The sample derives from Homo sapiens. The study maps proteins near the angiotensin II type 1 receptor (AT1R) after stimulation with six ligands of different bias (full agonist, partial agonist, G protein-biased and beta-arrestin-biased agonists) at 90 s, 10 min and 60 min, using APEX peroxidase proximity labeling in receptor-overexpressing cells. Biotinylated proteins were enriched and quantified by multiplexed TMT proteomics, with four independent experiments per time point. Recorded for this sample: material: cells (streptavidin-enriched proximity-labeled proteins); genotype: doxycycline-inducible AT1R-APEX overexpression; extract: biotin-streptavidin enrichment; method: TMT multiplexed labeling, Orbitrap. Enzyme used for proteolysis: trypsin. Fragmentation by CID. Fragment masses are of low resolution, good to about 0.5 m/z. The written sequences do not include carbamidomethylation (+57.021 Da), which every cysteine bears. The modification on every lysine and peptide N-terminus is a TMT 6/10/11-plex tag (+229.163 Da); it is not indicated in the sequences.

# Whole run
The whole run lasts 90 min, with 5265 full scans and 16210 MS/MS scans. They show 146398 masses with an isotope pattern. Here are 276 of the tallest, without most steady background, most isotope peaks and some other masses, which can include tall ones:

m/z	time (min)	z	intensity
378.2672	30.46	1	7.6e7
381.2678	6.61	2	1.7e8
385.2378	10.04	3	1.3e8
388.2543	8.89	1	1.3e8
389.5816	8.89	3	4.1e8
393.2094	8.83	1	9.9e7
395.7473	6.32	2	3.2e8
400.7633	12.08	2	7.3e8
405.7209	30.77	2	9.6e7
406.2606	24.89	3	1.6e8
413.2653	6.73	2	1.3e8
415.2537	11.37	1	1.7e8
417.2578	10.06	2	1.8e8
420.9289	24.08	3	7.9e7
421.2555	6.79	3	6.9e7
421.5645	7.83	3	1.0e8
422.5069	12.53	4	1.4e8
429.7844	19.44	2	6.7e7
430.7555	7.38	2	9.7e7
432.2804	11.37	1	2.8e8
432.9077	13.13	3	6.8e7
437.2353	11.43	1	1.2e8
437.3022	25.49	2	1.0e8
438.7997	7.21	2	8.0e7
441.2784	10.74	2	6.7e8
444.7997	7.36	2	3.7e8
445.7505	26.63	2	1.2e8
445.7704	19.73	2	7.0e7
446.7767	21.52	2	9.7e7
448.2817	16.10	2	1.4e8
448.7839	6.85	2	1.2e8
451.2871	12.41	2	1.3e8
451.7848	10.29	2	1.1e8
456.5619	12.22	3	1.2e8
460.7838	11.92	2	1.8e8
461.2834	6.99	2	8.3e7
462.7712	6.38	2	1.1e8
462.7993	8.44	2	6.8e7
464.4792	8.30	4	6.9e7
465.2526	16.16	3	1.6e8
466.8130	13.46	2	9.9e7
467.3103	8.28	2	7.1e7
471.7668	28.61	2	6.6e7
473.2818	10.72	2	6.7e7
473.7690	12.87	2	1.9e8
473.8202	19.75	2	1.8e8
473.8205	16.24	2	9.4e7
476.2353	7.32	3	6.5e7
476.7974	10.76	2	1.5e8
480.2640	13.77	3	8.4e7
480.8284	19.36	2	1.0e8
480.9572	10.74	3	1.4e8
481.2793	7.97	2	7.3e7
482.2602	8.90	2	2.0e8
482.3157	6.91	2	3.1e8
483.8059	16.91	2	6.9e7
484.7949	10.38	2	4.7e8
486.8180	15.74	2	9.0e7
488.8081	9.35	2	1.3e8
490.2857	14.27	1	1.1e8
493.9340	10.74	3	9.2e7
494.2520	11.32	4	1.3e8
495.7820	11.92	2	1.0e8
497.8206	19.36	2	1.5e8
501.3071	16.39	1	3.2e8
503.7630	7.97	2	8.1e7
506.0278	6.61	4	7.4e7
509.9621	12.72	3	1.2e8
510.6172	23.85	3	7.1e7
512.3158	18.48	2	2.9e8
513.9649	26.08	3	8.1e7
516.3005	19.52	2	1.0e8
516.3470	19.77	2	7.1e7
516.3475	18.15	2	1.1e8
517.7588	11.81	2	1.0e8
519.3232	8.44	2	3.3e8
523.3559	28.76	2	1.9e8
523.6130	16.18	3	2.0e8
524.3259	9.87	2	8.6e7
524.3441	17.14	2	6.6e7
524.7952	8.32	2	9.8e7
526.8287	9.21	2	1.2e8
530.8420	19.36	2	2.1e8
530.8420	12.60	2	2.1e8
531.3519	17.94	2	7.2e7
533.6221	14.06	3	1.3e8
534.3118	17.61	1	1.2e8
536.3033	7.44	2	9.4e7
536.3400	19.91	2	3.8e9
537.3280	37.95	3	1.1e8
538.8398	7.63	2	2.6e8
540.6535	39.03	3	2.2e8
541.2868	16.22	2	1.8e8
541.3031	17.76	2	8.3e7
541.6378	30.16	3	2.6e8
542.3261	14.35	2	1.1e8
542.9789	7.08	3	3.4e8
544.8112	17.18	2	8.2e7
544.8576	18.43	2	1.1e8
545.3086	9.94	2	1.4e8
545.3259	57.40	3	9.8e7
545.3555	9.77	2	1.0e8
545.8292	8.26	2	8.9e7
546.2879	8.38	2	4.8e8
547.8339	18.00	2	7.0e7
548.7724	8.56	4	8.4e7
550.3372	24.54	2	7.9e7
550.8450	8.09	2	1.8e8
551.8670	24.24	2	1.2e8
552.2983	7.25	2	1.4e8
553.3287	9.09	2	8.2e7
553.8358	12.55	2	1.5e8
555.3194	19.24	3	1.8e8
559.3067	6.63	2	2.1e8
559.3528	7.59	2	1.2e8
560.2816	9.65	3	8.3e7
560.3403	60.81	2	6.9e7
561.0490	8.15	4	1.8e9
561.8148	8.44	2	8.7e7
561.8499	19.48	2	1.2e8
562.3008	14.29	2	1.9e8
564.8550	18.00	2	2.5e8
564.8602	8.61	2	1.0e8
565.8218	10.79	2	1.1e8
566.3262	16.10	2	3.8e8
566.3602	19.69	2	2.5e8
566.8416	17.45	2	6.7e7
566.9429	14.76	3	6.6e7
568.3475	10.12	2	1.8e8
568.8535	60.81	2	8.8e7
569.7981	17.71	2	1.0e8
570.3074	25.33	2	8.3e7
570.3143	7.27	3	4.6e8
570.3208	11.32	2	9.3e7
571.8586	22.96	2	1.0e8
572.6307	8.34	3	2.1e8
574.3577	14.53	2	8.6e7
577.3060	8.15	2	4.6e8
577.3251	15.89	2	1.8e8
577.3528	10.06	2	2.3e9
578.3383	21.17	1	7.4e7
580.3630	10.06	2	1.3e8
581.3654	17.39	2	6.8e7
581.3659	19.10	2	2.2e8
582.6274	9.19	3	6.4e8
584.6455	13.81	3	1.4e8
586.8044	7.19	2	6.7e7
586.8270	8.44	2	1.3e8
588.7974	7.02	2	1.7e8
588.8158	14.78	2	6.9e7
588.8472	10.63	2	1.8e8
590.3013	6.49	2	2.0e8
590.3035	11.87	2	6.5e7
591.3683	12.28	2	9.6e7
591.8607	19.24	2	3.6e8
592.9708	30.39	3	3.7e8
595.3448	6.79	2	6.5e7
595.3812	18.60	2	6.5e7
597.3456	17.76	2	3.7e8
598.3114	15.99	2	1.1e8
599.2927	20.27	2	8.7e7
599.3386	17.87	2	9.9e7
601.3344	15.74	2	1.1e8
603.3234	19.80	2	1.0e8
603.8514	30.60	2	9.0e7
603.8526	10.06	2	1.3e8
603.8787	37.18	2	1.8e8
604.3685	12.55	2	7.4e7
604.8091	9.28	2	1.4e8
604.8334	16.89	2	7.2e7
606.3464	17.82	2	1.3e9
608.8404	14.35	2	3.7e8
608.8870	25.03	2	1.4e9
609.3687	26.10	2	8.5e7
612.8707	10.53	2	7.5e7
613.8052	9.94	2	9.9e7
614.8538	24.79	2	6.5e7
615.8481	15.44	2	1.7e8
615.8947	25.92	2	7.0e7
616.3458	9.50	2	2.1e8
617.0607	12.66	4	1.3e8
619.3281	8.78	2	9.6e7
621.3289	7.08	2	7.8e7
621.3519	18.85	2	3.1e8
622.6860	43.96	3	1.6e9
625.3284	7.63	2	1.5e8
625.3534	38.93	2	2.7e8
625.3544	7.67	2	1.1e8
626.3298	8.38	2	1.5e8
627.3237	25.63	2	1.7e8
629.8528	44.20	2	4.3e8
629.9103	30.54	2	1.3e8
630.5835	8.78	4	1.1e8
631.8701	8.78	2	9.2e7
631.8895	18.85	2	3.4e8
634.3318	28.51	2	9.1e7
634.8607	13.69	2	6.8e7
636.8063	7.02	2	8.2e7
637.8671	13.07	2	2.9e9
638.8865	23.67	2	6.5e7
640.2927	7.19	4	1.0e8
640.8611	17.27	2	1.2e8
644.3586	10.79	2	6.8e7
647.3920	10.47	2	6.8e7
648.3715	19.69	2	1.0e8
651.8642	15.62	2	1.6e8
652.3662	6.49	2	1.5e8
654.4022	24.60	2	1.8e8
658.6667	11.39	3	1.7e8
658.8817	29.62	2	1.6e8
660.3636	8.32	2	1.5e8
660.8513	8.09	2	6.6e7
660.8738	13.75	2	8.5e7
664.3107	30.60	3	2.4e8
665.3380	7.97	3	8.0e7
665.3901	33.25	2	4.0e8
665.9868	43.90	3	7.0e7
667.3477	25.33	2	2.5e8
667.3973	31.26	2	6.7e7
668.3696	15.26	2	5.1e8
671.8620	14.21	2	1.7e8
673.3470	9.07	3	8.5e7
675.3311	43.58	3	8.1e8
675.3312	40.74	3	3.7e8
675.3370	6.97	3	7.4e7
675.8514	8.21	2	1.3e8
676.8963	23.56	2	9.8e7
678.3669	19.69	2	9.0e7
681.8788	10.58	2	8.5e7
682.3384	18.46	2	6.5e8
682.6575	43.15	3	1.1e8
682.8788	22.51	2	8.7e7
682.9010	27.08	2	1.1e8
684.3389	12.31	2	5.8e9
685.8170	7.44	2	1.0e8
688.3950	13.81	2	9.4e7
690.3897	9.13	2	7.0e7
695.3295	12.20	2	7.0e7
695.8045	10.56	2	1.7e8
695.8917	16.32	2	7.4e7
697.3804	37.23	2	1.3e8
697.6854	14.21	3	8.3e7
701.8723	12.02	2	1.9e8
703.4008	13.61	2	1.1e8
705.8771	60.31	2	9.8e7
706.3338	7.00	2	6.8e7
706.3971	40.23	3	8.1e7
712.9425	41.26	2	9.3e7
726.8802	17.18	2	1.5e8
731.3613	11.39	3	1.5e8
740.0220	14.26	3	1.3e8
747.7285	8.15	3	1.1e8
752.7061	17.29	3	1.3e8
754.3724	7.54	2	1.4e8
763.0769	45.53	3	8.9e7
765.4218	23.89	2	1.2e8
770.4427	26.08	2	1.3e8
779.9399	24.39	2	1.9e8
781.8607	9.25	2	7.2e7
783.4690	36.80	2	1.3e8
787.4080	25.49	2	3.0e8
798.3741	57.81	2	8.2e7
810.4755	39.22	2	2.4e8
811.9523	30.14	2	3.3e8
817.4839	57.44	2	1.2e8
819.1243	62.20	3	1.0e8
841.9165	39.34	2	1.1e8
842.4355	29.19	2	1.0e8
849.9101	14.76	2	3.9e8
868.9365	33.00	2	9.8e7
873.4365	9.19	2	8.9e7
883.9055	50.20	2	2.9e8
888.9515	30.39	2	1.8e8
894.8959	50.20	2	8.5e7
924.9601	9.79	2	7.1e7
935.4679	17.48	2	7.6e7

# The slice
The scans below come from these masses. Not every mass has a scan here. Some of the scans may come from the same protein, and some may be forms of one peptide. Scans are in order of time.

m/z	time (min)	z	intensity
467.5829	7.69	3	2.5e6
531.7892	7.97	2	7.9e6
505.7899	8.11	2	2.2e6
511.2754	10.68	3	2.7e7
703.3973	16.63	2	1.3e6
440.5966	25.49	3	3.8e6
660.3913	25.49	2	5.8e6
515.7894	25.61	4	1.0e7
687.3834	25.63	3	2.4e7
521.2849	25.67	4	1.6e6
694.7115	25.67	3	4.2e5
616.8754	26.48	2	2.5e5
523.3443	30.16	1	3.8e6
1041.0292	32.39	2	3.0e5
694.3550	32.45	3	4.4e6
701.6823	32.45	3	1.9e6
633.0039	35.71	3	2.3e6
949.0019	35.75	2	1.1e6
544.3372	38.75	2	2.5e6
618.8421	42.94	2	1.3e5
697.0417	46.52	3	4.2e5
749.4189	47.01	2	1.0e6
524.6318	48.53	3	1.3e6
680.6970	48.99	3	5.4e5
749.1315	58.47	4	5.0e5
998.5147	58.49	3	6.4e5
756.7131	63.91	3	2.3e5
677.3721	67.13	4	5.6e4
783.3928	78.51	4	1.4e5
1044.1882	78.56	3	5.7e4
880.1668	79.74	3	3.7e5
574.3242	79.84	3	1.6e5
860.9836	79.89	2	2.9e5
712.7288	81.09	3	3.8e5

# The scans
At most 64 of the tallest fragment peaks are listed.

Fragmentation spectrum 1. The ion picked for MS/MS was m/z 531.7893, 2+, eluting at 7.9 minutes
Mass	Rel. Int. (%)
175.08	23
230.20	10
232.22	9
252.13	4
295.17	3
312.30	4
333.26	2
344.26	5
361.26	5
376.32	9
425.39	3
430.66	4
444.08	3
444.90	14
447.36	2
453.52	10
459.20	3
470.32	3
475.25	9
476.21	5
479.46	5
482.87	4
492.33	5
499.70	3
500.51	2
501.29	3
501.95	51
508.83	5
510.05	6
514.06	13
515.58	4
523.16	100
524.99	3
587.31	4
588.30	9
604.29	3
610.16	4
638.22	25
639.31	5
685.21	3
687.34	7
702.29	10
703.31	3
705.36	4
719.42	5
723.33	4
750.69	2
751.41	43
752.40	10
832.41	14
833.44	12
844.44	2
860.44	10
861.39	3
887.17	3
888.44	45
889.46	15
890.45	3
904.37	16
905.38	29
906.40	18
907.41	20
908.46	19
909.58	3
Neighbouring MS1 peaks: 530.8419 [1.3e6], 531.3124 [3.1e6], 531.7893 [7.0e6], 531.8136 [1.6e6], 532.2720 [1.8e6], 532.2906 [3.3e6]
Putative IDs: unidentified

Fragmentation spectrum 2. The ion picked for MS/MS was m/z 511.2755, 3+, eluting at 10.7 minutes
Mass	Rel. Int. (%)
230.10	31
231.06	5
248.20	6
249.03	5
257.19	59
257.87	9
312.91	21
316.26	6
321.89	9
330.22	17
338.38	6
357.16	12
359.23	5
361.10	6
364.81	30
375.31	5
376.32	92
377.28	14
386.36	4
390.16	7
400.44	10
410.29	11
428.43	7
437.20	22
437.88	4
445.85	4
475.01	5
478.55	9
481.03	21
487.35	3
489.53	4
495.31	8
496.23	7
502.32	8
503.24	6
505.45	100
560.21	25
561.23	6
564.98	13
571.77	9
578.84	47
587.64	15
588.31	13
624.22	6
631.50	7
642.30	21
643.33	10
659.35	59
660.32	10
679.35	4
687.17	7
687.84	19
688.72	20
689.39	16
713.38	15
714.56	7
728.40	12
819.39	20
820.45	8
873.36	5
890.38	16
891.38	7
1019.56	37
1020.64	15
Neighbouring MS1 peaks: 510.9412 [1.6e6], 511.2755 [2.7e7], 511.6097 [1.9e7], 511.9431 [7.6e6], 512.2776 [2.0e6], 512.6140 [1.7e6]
Putative IDs: {"CLGVCAEHK": "very high"}
Source protein: Integrin beta-1 (ITGB1, P05556)
Matched peaks: 257.19 y2 2+, 330.22 b4 2+, 357.16 y4 2+, 359.23 y1-NH3, 376.32 y1, 377.28 y1 13C, 390.16 b1, 410.29 b5 2+, 437.20 y5 2+, 445.85 b6 2+, 495.31 y2-H2O, 505.45 p-H2O 3+, 560.21 b3, 561.23 b3 13C, 571.77 y8 2+, 578.84 b8 2+, 642.30 y3, 643.33 y3 13C, 659.35 b4, 660.32 b4 13C, 713.38 y4, 714.56 y4 13C, 819.39 b5, 820.45 b5 13C, 873.36 y5, 890.38 b6, 891.38 b6 13C, 1019.56 b7, 1020.64 b7 13C

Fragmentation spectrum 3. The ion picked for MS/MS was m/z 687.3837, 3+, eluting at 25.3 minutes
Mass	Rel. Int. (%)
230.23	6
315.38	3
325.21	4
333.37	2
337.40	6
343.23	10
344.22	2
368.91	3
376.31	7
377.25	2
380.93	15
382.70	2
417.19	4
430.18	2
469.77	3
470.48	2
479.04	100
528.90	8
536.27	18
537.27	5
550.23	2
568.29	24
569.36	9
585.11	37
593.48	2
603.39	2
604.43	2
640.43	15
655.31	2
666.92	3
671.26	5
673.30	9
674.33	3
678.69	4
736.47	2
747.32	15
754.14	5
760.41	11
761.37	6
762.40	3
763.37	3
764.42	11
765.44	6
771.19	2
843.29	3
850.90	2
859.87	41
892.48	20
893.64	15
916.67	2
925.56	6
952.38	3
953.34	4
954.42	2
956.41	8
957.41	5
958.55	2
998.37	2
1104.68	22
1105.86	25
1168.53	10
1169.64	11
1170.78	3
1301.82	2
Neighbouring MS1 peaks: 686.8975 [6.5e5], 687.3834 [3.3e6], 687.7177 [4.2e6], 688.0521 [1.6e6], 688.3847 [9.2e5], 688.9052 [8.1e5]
Putative IDs: {"LPQPVQPDPVSHCK": "very high"}
Source protein: Integrin beta-1 (ITGB1, P05556)
Matched peaks: 343.23 b1, 376.31 y1, 377.25 y1 13C, 380.93 y4 2+, 430.18 y5 2+, 479.04 y6 2+, 536.27 y2, 537.27 y2 13C, 568.29 b3, 569.36 b3 13C, 585.11 y8 2+, 655.31 y3-H2O, 673.30 y3, 674.33 y3 13C, 747.32 y11 2+ or b5-NH3, 760.41 y4, 761.37 y4 13C, 764.42 b5, 765.44 b5 13C, 859.87 y13 2+, 892.48 b6, 893.64 b6 13C, 956.41 y6, 957.41 y6 13C, 1104.68 b8, 1168.53 y8

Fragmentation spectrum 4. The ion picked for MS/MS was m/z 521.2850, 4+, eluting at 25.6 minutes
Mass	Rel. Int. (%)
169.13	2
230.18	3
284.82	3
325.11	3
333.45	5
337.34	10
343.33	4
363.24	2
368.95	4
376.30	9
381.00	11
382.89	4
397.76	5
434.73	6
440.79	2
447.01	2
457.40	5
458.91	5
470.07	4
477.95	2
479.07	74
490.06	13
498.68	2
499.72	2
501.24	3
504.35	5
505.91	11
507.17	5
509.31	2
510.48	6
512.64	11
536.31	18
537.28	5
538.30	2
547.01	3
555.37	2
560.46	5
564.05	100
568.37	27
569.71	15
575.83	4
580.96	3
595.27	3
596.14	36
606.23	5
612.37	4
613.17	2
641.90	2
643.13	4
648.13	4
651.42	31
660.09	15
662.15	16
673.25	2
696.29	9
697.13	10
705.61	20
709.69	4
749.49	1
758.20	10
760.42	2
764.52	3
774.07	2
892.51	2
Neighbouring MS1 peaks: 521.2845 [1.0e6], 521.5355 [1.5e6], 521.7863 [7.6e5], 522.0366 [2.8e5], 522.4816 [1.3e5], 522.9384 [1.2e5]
Compared with scan 3, the neutral mass is about 21.98 Da heavier. Shared peaks include scan 3's b3, b5, b6, y1, y2, y4, y4 2+ and y6 2+. Shifted by that mass, divided by the ion's charge: that scan's y8 2+ to 596.14.
Putative IDs: {"LPQPVQPDPVSHCK and a sodium ion in place of a proton (+21.982 Da), position not fixed by the fragments": "high"}
Source protein: Integrin beta-1 (ITGB1, P05556)
Matched peaks: 337.34 y3 2+, 343.33 b1, 376.30 y1, 381.00 y4 2+, 479.07 y6 2+, 505.91 y11 3+, 536.31 y2, 537.28 y2 13C, 564.05 b8 2+, 568.37 b3, 596.14 y8 2+, 612.37 b9 2+, 660.09 y9 2+, 662.15 b10 2+, 696.29 b11-H2O 2+, 705.61 b11 2+, 758.20 y11 2+, 760.42 y4, 764.52 b5, 774.07 b12 2+, 892.51 b6

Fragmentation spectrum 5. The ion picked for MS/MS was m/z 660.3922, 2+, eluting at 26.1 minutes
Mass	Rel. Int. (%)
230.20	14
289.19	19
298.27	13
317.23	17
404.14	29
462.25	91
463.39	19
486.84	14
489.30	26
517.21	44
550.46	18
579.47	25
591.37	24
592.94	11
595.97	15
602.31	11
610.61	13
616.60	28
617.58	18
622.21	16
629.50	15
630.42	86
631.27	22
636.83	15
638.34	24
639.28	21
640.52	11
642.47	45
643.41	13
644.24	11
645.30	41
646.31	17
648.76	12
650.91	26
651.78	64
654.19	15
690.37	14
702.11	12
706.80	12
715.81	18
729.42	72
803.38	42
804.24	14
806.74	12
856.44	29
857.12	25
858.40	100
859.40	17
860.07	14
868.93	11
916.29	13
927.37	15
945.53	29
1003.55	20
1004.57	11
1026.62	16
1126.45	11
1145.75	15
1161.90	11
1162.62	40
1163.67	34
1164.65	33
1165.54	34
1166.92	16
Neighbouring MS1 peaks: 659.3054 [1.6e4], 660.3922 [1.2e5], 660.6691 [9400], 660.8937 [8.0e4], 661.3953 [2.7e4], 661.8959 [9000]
Putative IDs: {"SSILVESVTR": "very high"}
Source protein: Filamin-B (FLNB, O75369)
Matched peaks: 289.19 a1, 317.23 b1, 404.14 b2, 462.25 y4, 463.39 y4 13C, 489.30 a3, 517.21 b3, 591.37 y5, 602.31 a4, 630.42 b4, 631.27 b4 13C, 690.37 y6, 729.42 b5, 803.38 y7, 804.24 y7 13C, 858.40 b6, 859.40 b6 13C, 945.53 b7, 1003.55 y9, 1004.57 y9 13C, 1026.62 b8-H2O, 1145.75 b9

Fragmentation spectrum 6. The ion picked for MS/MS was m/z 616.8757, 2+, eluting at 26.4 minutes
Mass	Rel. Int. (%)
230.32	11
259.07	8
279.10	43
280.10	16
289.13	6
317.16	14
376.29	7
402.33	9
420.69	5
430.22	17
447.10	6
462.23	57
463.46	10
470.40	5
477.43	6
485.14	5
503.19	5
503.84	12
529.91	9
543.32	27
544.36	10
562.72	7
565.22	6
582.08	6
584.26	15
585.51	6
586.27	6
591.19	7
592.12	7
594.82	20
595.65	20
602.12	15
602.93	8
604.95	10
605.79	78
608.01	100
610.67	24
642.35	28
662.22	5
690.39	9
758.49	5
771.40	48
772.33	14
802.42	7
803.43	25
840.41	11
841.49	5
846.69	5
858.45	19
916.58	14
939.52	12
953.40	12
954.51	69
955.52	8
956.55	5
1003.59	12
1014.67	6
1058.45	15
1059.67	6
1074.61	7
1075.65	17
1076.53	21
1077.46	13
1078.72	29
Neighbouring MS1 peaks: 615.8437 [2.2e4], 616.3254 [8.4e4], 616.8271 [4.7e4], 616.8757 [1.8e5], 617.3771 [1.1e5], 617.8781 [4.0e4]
Against scan 5, the neutral mass is about 87.03 Da lighter. Shared peaks include scan 5's b1, y4, y5, y6 and y7. Shifted by that mass: scan 5's b3 to 430.22 (b2 here), b4 to 543.32 (b3 here), b5 to 642.35 (b4 here), b6 to 771.40 (b5 here), b7 to 858.45 (b6 here).
Putative IDs: {"SILVESVTR": "very high"}
Source protein: Filamin-B (FLNB, O75369)
Matched peaks: 259.07 y2-NH3, 289.13 a1, 317.16 b1, 402.33 a2 or y7 2+, 430.22 b2, 462.23 y4, 543.32 b3, 544.36 b3 13C, 591.19 y5, 608.01 p-H2O 2+, 642.35 b4, 690.39 y6, 771.40 b5, 772.33 b5 13C, 803.43 y7, 840.41 b6-H2O, 841.49 b6-H2O 13C, 858.45 b6, 916.58 y8, 939.52 b7-H2O, 1058.45 b8

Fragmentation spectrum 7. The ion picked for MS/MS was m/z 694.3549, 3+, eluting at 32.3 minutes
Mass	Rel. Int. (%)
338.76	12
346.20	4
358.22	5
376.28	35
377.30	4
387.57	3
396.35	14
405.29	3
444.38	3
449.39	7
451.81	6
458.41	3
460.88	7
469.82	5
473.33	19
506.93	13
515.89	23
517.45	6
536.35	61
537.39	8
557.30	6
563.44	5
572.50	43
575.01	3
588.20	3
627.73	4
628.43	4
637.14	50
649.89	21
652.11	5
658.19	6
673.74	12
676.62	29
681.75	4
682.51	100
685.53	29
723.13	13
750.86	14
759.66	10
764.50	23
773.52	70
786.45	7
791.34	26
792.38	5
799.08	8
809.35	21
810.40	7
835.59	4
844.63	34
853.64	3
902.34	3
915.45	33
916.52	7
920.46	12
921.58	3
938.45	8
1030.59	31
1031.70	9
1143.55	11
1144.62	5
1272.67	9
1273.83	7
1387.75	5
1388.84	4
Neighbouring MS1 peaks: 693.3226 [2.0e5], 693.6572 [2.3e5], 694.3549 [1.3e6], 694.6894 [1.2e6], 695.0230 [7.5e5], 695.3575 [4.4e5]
Putative IDs: {"VDIQTEDLEDGTCK": "very high"}
Source protein: Filamin-B (FLNB, O75369)
Matched peaks: 358.22 y1-H2O, 376.28 y1, 377.30 y1 13C, 405.29 y5 2+, 444.38 b2, 469.82 y6 2+, 506.93 b7-H2O 2+, 515.89 b7 2+, 536.35 y2, 537.39 y2 13C, 557.30 b3, 563.44 b8-H2O 2+, 572.50 b8 2+, 637.14 b9 2+ or y3, 685.53 b4 or b10-H2O 2+, 723.13 b11 2+, 764.50 b12-H2O 2+, 773.52 b12 2+, 786.45 b5, 791.34 y5-H2O, 809.35 y5, 810.40 y5 13C, 844.63 b13-H2O 2+, 853.64 b13 2+, 915.45 b6, 916.52 b6 13C, 920.46 y6-H2O, 921.58 y6-H2O 13C, 938.45 y6, 1030.59 b7, 1031.70 b7 13C, 1143.55 b8, 1144.62 b8 13C, 1272.67 b9, 1273.83 b9 13C, 1387.75 b10, 1388.84 b10 13C

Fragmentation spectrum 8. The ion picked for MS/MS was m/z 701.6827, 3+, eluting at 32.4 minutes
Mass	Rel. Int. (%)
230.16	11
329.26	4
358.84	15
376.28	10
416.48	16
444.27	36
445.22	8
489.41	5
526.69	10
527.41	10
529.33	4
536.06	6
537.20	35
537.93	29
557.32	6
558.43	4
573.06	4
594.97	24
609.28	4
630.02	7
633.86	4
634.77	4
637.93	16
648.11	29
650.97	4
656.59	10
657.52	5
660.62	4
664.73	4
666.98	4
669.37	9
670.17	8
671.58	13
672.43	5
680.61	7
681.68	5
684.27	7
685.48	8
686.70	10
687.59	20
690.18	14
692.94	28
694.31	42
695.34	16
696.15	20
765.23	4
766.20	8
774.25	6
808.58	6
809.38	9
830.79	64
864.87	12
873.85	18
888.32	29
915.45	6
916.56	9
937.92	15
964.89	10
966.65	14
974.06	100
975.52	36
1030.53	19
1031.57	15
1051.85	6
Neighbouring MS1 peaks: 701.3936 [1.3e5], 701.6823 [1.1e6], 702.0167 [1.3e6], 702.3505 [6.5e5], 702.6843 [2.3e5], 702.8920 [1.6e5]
Compared with scan 7, this peptide measures about 21.98 Da heavier. Shared peaks include that scan's b2, b3, b6, y1 and y5. Moved by the same mass, divided by the ion's charge: scan 7's b13 2+ to 864.87.
Putative IDs: {"VDIQTEDLEDGTCK with a sodium ion in place of a proton (+21.982 Da) (unlocalised)": "high"}
Source protein: Filamin-B (FLNB, O75369)
Matched peaks: 329.26 b1, 376.28 y1, 444.27 b2, 445.22 b2 13C, 526.69 b7 2+ or y7 2+, 529.33 a3, 557.32 b3, 594.97 y8 2+, 648.11 b9 2+, 685.48 b4, 694.31 y4, 695.34 y4 13C, 809.38 y5, 830.79 y12 2+, 864.87 b13 2+, 888.32 y13 2+, 915.45 b6

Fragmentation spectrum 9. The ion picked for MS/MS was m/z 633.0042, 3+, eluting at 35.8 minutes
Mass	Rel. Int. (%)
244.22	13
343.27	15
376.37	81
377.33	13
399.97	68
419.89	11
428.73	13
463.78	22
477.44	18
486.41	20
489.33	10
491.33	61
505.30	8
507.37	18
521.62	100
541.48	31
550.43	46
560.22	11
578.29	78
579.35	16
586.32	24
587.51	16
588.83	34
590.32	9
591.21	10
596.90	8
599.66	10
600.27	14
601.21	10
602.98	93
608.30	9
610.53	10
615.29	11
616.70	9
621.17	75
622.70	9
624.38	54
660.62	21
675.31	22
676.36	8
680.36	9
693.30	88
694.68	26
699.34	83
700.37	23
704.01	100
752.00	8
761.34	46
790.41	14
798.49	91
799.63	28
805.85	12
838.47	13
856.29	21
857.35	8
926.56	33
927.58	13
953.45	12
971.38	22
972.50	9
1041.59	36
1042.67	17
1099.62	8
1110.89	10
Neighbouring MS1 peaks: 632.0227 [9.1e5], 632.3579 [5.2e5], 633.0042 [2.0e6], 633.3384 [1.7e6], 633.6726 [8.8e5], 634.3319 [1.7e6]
Putative IDs: {"AVGEIVQDYDSDK": "very high"}
Source protein: Copine-8 (CPNE8, Q86YQ8)
Matched peaks: 376.37 y1, 377.33 y1 13C, 399.97 b6 2+, 428.73 y5 2+, 463.78 b7 2+, 486.41 y6 2+, 491.33 y2, 521.62 b8 2+, 550.43 y7 2+, 578.29 y3, 579.35 y3 13C, 586.32 b4, 600.27 y8 2+, 602.98 b9 2+, 660.62 b10 2+, 675.31 y4-H2O, 693.30 y4, 699.34 b5, 700.37 b5 13C, 704.01 b11 2+, 761.34 b12 2+, 798.49 b6, 799.63 b6 13C, 856.29 y5, 857.35 y5 13C, 926.56 b7, 927.58 b7 13C, 953.45 y6-H2O, 971.38 y6, 972.50 y6 13C, 1041.59 b8, 1042.67 b8 13C, 1099.62 y7

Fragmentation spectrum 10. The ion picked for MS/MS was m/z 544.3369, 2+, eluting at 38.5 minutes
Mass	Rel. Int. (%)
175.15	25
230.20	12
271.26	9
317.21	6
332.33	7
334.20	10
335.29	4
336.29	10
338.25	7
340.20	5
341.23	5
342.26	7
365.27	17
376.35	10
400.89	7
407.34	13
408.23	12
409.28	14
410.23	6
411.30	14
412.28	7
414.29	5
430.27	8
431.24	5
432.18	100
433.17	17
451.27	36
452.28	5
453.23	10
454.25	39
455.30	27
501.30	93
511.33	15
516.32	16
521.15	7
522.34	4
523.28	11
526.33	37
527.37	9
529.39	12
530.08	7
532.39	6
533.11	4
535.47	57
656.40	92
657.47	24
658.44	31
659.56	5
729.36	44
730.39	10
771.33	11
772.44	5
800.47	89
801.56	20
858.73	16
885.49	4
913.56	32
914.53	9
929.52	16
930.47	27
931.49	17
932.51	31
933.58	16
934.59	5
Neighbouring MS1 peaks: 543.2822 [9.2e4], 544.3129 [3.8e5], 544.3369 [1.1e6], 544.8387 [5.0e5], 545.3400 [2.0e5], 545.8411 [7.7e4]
Putative IDs: {"SDLLAAIR": "very high"}
Source protein: Actin-binding protein WASF3 (WASF3, Q9UPY6)
Matched peaks: 175.15 y1, 271.26 y2-NH3, 317.21 b1, 341.23 y3-H2O, 342.26 y3-NH3, 414.29 b2-H2O, 430.27 y4, 432.18 b2, 433.17 b2 13C, 526.33 y5-NH3, 535.47 p-H2O 2+, 656.40 y6, 657.47 y6 13C, 658.44 b4, 659.56 b4 13C, 729.36 b5, 730.39 b5 13C, 771.33 y7, 800.47 b6, 801.56 b6 13C, 885.49 a7, 913.56 b7, 914.53 b7 13C

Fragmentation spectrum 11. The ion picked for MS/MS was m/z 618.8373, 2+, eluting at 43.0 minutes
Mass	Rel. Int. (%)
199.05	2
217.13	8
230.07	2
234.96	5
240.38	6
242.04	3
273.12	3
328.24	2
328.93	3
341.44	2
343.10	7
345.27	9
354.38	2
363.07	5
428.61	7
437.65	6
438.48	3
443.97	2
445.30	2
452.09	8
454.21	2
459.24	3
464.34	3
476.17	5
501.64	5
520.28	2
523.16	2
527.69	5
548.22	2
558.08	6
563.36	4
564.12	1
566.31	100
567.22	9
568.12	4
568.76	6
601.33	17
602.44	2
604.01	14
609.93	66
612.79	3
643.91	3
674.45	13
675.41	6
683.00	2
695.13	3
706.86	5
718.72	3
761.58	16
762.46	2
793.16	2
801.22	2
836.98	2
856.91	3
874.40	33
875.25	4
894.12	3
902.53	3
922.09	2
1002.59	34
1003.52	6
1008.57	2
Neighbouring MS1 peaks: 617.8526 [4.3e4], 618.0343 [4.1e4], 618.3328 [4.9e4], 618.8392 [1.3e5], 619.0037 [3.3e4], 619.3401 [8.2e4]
Putative IDs: {"LTVMSLQES": "very high"}
Source protein: Filamin-B (FLNB, O75369)
Matched peaks: 217.13 y2-H2O, 234.96 y2, 343.10 b1, 345.27 y3-H2O, 363.07 y3, 459.24 y4-NH3, 476.17 y4, 563.36 y5, 609.93 p-H2O 2+, 674.45 b4, 675.41 b4 13C, 761.58 b5, 762.46 b5 13C, 874.40 b6, 875.25 b6 13C, 1002.59 b7, 1003.52 b7 13C

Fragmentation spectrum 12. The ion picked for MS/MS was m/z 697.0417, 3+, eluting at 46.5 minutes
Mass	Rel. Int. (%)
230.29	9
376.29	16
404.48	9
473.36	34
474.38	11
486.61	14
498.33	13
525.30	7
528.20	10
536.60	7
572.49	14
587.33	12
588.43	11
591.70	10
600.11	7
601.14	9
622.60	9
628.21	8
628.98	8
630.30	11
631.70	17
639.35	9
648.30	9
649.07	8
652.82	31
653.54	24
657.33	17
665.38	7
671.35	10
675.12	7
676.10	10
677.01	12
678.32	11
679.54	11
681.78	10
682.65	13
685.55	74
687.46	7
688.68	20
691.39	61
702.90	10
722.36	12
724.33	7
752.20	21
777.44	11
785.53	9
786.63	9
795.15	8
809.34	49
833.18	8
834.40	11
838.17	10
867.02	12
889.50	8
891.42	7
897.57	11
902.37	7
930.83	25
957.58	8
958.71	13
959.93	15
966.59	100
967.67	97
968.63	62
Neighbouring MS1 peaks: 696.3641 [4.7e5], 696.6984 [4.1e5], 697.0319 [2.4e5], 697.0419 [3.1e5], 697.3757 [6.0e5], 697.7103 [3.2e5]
Putative IDs: {"GQSQFNVYEVVNPK plus a sodium ion in place of a proton (+21.982 Da), site not determined": "high"}
Source protein: Copine-8 (CPNE8, Q86YQ8)
Matched peaks: 376.29 y1, 473.36 y2, 587.33 y3, 600.11 y8 2+, 630.30 b4, 652.82 b9 2+, 657.33 y9 2+, 691.39 p-H2O 3+, 752.20 b11 2+, 777.44 b5, 785.53 y5, 809.34 b12 2+, 838.17 y12 2+, 891.42 b6, 902.37 y13 2+

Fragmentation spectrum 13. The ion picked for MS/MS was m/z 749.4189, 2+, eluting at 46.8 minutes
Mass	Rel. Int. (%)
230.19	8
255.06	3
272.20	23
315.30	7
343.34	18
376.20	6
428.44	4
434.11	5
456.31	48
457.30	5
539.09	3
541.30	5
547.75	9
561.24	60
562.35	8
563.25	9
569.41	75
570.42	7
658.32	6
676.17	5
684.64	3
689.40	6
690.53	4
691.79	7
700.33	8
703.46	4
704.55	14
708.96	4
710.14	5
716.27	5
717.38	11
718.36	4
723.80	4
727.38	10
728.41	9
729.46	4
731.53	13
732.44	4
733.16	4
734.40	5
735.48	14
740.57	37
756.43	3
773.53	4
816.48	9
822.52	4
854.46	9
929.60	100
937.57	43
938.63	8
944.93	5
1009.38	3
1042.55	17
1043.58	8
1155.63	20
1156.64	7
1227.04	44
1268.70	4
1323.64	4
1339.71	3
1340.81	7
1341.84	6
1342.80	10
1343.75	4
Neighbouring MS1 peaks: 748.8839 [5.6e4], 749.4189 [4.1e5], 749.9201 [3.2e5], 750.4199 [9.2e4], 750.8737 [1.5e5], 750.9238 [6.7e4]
Putative IDs: {"LLLPGVDCEPR": "very high"}
Source protein: Ankyrin repeat- and BTB/POZ domain-containing protein 3 (ABTB3, A6QL63)
Matched peaks: 272.20 y2, 315.30 a1, 343.34 b1, 428.44 a2, 456.31 b2, 457.30 b2 13C, 561.24 y4, 562.35 y4 13C, 569.41 b3, 570.42 b3 13C, 658.32 y5-H2O, 740.57 p-H2O 2+, 822.52 b6, 929.60 y8, 937.57 b7, 938.63 b7 13C, 1042.55 y9, 1043.58 y9 13C, 1155.63 y10, 1156.64 y10 13C, 1323.64 b10

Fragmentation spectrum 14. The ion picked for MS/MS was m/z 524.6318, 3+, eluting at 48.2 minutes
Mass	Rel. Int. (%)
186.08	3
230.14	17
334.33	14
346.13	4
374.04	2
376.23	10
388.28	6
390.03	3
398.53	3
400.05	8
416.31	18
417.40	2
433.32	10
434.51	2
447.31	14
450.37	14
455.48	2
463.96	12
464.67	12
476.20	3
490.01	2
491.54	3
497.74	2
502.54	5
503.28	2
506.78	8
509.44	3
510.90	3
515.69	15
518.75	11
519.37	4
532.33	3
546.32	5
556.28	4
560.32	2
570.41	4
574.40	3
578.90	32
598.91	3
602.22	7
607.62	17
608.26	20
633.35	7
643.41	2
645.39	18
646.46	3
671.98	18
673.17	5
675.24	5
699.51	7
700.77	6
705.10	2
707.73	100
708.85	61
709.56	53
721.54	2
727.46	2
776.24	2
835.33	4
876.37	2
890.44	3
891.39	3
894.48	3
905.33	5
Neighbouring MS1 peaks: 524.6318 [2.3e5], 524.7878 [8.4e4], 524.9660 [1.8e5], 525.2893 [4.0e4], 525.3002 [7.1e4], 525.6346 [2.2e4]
Putative IDs: {"GEVFNELVGK with a sodium ion in place of a proton (+21.982 Da); the site is not settled": "high"}
Source protein: Integrin beta-1 (ITGB1, P05556)
Matched peaks: 376.23 y1, 388.28 a2, 416.31 b2, 417.40 b2 13C, 433.32 y2, 434.51 y2 13C, 464.67 b6 2+, 518.75 p-H2O 3+, 532.33 y3, 578.90 y8 2+, 643.41 y9 2+, 645.39 y4, 646.46 y4 13C

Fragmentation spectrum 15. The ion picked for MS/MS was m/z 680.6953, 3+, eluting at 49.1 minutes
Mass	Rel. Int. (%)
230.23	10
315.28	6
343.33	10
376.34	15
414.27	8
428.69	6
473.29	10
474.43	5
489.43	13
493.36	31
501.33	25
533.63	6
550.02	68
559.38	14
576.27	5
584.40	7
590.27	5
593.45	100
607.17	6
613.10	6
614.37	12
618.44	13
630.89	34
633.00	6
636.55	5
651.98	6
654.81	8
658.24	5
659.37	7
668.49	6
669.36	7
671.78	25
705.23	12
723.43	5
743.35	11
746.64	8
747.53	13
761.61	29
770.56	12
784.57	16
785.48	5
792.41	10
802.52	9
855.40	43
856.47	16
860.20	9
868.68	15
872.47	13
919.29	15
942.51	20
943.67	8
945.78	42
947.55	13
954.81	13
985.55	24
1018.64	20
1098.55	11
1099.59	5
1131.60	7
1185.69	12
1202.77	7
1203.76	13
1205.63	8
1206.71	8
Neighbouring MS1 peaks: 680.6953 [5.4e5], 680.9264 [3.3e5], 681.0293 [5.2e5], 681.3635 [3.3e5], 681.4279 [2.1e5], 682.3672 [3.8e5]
Putative IDs: {"ISEPEAEISPGSLPVTAN": "very high"}
Source protein: Erbin (ERBIN, Q96RT1)
Matched peaks: 315.28 a1, 343.33 b1, 493.36 b7 2+, 501.33 y5, 550.02 b8 2+, 559.38 b3, 593.45 b9 2+, 614.37 y6, 633.00 b10-H2O 2+, 761.61 b13-H2O 2+, 770.56 b13 2+, 785.48 b5, 855.40 y9, 868.68 b15 2+, 919.29 b16 2+, 942.51 y10, 943.67 y10 13C, 945.78 b17-H2O 2+, 954.81 b17 2+, 985.55 b7, 1098.55 b8, 1099.59 b8 13C, 1185.69 b9

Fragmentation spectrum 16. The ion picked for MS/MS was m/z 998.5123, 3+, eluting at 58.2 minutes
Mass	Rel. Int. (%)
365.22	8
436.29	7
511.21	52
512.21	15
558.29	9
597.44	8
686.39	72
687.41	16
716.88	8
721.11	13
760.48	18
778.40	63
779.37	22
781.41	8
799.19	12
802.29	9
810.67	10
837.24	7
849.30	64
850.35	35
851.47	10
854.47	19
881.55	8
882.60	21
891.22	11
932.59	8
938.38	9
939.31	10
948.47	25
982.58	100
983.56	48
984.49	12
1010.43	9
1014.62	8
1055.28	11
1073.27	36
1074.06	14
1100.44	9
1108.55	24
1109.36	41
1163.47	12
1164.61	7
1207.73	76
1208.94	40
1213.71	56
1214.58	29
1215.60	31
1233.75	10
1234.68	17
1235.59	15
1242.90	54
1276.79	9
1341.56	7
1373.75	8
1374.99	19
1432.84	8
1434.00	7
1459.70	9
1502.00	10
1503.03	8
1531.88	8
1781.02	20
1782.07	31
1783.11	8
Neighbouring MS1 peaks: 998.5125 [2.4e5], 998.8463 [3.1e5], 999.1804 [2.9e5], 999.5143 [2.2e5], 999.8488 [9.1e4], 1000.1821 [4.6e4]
Putative IDs: {"GSIAQPAGAPQPQSTCPPAVAGPLPTMY": "high"}
Source protein: Neurogenic locus notch homolog protein 2 (NOTCH2, Q04721)
Matched peaks: 511.21 y4, 512.21 y4 13C, 558.29 b4, 686.39 b5, 687.41 b5 13C, 716.88 b13 2+, 760.48 b14 2+, 778.40 y7, 779.37 y7 13C, 781.41 y15 2+, 849.30 y8, 850.35 y8 13C, 854.47 b7, 891.22 b16 2+, 939.31 b17 2+, 948.47 y9, 982.58 b9, 983.56 b9 13C, 1014.62 b19-H2O 2+, 1073.27 b20 2+, 1108.55 b21 2+, 1207.73 b11, 1213.71 y12, 1214.58 y12 13C, 1276.79 a12, 1341.56 b26 2+, 1373.75 y13, 1432.84 b13, 1434.00 b13 13C, 1781.02 b16

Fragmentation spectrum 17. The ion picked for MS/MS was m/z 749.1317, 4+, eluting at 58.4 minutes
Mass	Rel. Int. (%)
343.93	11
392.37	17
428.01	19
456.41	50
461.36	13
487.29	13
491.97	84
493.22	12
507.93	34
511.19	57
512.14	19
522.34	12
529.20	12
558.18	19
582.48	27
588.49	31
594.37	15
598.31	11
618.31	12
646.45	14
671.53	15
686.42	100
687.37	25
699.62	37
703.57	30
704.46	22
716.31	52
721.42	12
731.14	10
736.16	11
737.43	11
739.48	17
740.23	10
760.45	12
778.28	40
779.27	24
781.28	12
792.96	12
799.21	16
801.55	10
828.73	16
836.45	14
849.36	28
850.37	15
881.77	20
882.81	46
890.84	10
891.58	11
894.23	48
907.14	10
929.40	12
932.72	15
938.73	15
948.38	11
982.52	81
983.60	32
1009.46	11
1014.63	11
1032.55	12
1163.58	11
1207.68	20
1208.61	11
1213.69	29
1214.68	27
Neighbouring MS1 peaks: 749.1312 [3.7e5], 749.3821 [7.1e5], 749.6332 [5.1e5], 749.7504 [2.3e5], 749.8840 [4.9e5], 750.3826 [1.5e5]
Same neutral mass as scan 16, in a different charge state and at about the same time. The peaks in common include that scan's b11, b14 2+, b16 2+, y4, y7, y8, y9 and y12.
Putative IDs: {"GSIAQPAGAPQPQSTCPPAVAGPLPTMY": "high"}
Source protein: Neurogenic locus notch homolog protein 2 (NOTCH2, Q04721)
Matched peaks: 456.41 b8 2+, 487.29 b3, 491.97 b9 2+, 493.22 y4-H2O, 511.19 y4, 512.14 y4 13C, 686.42 b5, 687.37 b5 13C, 721.42 y6, 760.45 b14 2+, 778.28 y7, 779.27 y7 13C, 836.45 b7-H2O, 849.36 y8, 850.37 y8 13C, 890.84 b16 2+, 948.38 y9, 982.52 b9, 983.60 b9 13C, 1014.63 b19-H2O 2+, 1207.68 b11, 1208.61 b11 13C, 1213.69 y12, 1214.68 y12 13C

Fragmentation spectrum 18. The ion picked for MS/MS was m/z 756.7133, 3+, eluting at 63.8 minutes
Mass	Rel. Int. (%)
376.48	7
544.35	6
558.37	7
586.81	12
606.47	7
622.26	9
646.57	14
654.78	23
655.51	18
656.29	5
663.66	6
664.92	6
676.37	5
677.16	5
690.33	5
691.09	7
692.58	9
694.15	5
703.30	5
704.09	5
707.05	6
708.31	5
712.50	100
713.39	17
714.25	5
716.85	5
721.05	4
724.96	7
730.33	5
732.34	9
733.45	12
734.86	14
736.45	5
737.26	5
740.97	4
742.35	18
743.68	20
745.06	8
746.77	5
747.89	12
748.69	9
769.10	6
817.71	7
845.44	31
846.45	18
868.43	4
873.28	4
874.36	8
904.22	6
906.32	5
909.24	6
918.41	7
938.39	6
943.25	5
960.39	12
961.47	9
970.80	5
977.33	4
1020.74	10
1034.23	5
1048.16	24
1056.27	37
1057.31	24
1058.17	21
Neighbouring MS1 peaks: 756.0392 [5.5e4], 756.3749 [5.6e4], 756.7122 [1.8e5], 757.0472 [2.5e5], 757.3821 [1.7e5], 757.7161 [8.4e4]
Putative IDs: {"YMIGVTYGGDDIPLSPYR with a sodium ion in place of a proton (+21.982 Da); the site is not settled": "low"}
Source protein: Filamin-B (FLNB, O75369), if the peptide is right
Matched peaks: 654.78 b10 2+, 676.37 b4-H2O, 712.50 b11 2+, 732.34 y6, 845.44 y7, 846.45 y7 13C, 874.36 b14 2+, 938.39 y17 2+, 960.39 y8, 961.47 y8 13C

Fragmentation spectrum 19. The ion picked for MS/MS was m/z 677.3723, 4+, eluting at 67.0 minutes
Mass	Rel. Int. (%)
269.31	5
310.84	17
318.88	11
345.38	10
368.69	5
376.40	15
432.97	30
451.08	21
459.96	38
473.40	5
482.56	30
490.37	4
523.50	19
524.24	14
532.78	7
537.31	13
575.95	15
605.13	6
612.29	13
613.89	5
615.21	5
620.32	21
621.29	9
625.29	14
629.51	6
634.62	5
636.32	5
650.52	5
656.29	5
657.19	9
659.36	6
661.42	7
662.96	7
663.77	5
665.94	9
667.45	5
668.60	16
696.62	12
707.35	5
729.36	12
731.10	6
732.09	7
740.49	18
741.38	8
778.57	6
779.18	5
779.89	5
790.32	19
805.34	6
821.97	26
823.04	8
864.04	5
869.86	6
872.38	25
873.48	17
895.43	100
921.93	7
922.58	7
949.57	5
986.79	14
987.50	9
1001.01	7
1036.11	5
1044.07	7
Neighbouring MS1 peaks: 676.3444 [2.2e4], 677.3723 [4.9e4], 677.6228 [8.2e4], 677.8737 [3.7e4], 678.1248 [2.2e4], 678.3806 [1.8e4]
Putative IDs: none found

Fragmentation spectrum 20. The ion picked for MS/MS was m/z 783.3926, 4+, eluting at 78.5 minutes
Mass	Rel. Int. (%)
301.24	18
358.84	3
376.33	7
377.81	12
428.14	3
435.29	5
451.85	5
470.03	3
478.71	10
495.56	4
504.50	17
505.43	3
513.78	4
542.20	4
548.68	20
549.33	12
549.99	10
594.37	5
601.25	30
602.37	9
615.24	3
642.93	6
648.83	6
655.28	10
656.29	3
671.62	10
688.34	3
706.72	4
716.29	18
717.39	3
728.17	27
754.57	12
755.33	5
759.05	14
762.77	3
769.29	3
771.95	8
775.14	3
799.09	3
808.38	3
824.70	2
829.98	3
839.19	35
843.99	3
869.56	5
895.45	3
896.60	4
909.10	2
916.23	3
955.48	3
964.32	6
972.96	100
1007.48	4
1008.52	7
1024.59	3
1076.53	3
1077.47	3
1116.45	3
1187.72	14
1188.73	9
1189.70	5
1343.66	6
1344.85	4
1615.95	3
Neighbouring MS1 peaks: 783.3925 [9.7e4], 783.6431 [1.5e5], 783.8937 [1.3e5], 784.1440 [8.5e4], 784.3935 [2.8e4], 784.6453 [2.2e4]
Putative IDs: {"ALGALVDSCAPGLCPDWESWDPQK": "very high"}
Source protein: Filamin-B (FLNB, O75369)
Matched peaks: 301.24 b1, 358.84 y4 2+, 376.33 y1, 377.81 b6 2+, 451.85 y5 2+, 504.50 y2, 505.43 y2 13C, 542.20 b4, 601.25 y3, 602.37 y3 13C, 655.28 b5, 656.29 b5 13C, 671.62 b12 2+, 716.29 y4, 717.39 y4 13C, 728.17 b13 2+, 754.57 b6, 759.05 y10 2+, 799.09 b14-H2O 2+, 839.19 y11 2+, 869.56 b7, 895.45 y12 2+, 1116.45 b9, 1187.72 b10, 1188.73 b10 13C

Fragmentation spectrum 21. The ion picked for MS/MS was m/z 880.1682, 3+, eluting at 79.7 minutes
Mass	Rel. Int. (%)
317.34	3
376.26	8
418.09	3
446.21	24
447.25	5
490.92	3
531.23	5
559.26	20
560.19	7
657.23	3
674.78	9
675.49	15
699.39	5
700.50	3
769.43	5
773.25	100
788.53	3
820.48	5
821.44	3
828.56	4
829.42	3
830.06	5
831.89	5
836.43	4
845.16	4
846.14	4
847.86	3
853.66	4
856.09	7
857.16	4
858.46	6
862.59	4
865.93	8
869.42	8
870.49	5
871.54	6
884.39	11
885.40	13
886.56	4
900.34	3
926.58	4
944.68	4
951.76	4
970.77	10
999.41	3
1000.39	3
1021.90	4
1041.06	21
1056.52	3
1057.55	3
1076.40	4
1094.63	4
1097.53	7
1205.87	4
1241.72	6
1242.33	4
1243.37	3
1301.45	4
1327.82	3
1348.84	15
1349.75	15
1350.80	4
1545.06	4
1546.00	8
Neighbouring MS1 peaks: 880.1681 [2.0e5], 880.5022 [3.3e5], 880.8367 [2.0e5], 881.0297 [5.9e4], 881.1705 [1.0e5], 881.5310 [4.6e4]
Putative IDs: {"SELPLDPLPVPTEEGNPLLK with a sodium ion in place of a proton (+21.982 Da); the site is not settled": "high"}
Source protein: Neutral amino acid transporter B(0) (SLC1A5, Q15758)
Matched peaks: 376.26 y1, 446.21 b2, 447.25 b2 13C, 531.23 a3, 559.26 b3, 560.19 b3 13C, 674.78 y10 2+, 699.39 y4, 700.50 y4 13C, 769.43 b5, 773.25 y12 2+, 884.39 b6, 885.40 b14 2+, 970.77 b16 2+, 1041.06 y17 2+, 1094.63 b8, 1348.84 y10, 1349.75 y10 13C

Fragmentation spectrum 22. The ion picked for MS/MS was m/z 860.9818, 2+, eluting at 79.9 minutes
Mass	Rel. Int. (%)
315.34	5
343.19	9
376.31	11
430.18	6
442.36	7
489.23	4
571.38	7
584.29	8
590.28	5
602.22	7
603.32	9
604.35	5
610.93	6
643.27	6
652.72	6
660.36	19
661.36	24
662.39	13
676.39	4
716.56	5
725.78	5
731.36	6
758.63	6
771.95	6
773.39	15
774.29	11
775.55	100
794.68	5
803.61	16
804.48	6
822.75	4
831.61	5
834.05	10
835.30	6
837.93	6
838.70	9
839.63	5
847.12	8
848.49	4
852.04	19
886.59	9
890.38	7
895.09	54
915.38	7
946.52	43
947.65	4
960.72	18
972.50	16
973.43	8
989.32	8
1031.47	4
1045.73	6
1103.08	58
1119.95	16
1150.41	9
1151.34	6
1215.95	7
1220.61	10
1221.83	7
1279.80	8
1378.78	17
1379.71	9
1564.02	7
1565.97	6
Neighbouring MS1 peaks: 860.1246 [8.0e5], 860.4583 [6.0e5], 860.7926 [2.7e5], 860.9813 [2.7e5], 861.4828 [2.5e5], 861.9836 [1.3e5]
Putative IDs: {"IVEMEDVGLLFAR": "very high"}
Source protein: Neutral amino acid transporter B(0) (SLC1A5, Q15758)
Matched peaks: 315.34 a1, 343.19 b1, 376.31 y3-NH3, 442.36 b2, 489.23 y4-NH3, 571.38 b3, 676.39 y6, 775.55 y7, 803.61 a5, 831.61 b5, 852.04 p-H2O 2+, 946.52 b6, 947.65 b6 13C, 1045.73 b7, 1279.80 y11, 1378.78 y12, 1379.71 y12 13C

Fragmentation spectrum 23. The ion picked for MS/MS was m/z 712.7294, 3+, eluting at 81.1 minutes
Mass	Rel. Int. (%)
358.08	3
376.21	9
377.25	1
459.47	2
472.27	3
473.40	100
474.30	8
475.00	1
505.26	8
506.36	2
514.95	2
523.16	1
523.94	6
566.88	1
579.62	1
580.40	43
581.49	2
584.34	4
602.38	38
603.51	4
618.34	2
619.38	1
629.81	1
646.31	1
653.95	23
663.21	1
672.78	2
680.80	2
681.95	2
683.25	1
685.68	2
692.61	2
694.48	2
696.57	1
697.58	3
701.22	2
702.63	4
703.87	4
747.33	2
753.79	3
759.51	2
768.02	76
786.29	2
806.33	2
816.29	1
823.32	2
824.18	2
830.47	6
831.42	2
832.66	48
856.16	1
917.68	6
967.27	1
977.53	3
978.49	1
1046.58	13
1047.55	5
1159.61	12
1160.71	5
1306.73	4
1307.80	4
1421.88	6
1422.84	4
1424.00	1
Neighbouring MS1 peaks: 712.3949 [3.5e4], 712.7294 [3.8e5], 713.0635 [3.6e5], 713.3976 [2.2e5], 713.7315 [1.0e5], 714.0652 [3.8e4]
Putative IDs: {"LLDNTMEIFDIEPK": "very high"}
Source protein: FERM, ARHGEF and pleckstrin domain-containing protein 2 (FARP2, O94887)
Matched peaks: 376.21 y1, 377.25 y1 13C, 473.40 y2, 474.30 y2 13C, 514.95 b7-H2O 2+, 523.94 b7 2+, 580.40 b8 2+, 584.34 y3-H2O, 602.38 y3, 603.51 y3 13C, 653.95 b9 2+, 768.02 b11 2+, 830.47 y5, 831.42 y5 13C, 832.66 b12 2+, 917.68 b6, 977.53 y6, 978.49 y6 13C, 1046.58 b7, 1047.55 b7 13C, 1159.61 b8, 1160.71 b8 13C, 1306.73 b9, 1307.80 b9 13C, 1421.88 b10, 1422.84 b10 13C

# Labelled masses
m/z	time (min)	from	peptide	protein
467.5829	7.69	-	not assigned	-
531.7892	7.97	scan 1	not assigned	-
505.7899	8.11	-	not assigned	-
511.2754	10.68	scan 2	CLGVCAEHK	ITGB1
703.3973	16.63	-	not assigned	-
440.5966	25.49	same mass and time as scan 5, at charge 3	SSILVESVTR	FLNB
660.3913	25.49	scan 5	SSILVESVTR	FLNB
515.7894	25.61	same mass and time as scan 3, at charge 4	LPQPVQPDPVSHCK	ITGB1
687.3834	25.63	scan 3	LPQPVQPDPVSHCK	ITGB1
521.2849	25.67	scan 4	LPQPVQPDPVSHCK with a sodium ion in place of a proton (+21.982 Da); the site is not settled	ITGB1
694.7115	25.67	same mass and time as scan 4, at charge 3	LPQPVQPDPVSHCK with a sodium ion in place of a proton (+21.982 Da); the site is not settled	ITGB1
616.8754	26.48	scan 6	SILVESVTR	FLNB
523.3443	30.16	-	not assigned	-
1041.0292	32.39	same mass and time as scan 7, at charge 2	VDIQTEDLEDGTCK	FLNB
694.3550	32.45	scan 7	VDIQTEDLEDGTCK	FLNB
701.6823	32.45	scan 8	VDIQTEDLEDGTCK + a sodium ion in place of a proton (+21.982 Da) (site open)	FLNB
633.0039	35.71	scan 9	AVGEIVQDYDSDK	CPNE8
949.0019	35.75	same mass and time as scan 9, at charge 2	AVGEIVQDYDSDK	CPNE8
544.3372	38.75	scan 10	SDLLAAIR	WASF3
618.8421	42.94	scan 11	LTVMSLQES	FLNB
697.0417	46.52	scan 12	GQSQFNVYEVVNPK with a sodium ion in place of a proton (+21.982 Da); the site is not settled	CPNE8
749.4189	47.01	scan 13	LLLPGVDCEPR	ABTB3
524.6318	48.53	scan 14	GEVFNELVGK plus a sodium ion in place of a proton (+21.982 Da), site not determined	ITGB1
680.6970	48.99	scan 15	ISEPEAEISPGSLPVTAN	ERBIN
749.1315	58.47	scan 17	GSIAQPAGAPQPQSTCPPAVAGPLPTMY	NOTCH2
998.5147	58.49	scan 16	GSIAQPAGAPQPQSTCPPAVAGPLPTMY	NOTCH2
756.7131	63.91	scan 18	YMIGVTYGGDDIPLSPYR plus a sodium ion in place of a proton (+21.982 Da), site not determined (only a guess)	FLNB, if the peptide is right
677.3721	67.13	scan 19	not assigned	-
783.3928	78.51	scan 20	ALGALVDSCAPGLCPDWESWDPQK	FLNB
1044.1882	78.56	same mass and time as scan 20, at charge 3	ALGALVDSCAPGLCPDWESWDPQK	FLNB
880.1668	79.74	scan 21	SELPLDPLPVPTEEGNPLLK plus a sodium ion in place of a proton (+21.982 Da), site not determined	SLC1A5
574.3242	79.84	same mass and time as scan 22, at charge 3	IVEMEDVGLLFAR	SLC1A5
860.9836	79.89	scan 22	IVEMEDVGLLFAR	SLC1A5
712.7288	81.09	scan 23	LLDNTMEIFDIEPK	FARP2

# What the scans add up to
- Scans 2, 3, 4 and 14: 3 peptides of Integrin beta-1 (ITGB1, P05556). These scans cover residues 229-238, 636-644 and 679-692 of its 798 residues.
- Scans 5, 6, 7, 8, 11 and 20: 5 peptides of Filamin-B (FLNB, O75369). These scans cover residues 170-193, 2045-2058, 2290-2298 and 2486-2495 of its 2602 residues. Scan 18 may belong here too.
- Scans 9 and 12: 2 peptides of Copine-8 (CPNE8, Q86YQ8). These scans cover residues 258-271 and 346-358 of its 564 residues.
- Scans 21 and 22: 2 peptides of Neutral amino acid transporter B(0) (SLC1A5, Q15758). These scans cover residues 289-301 and 503-522 of its 541 residues.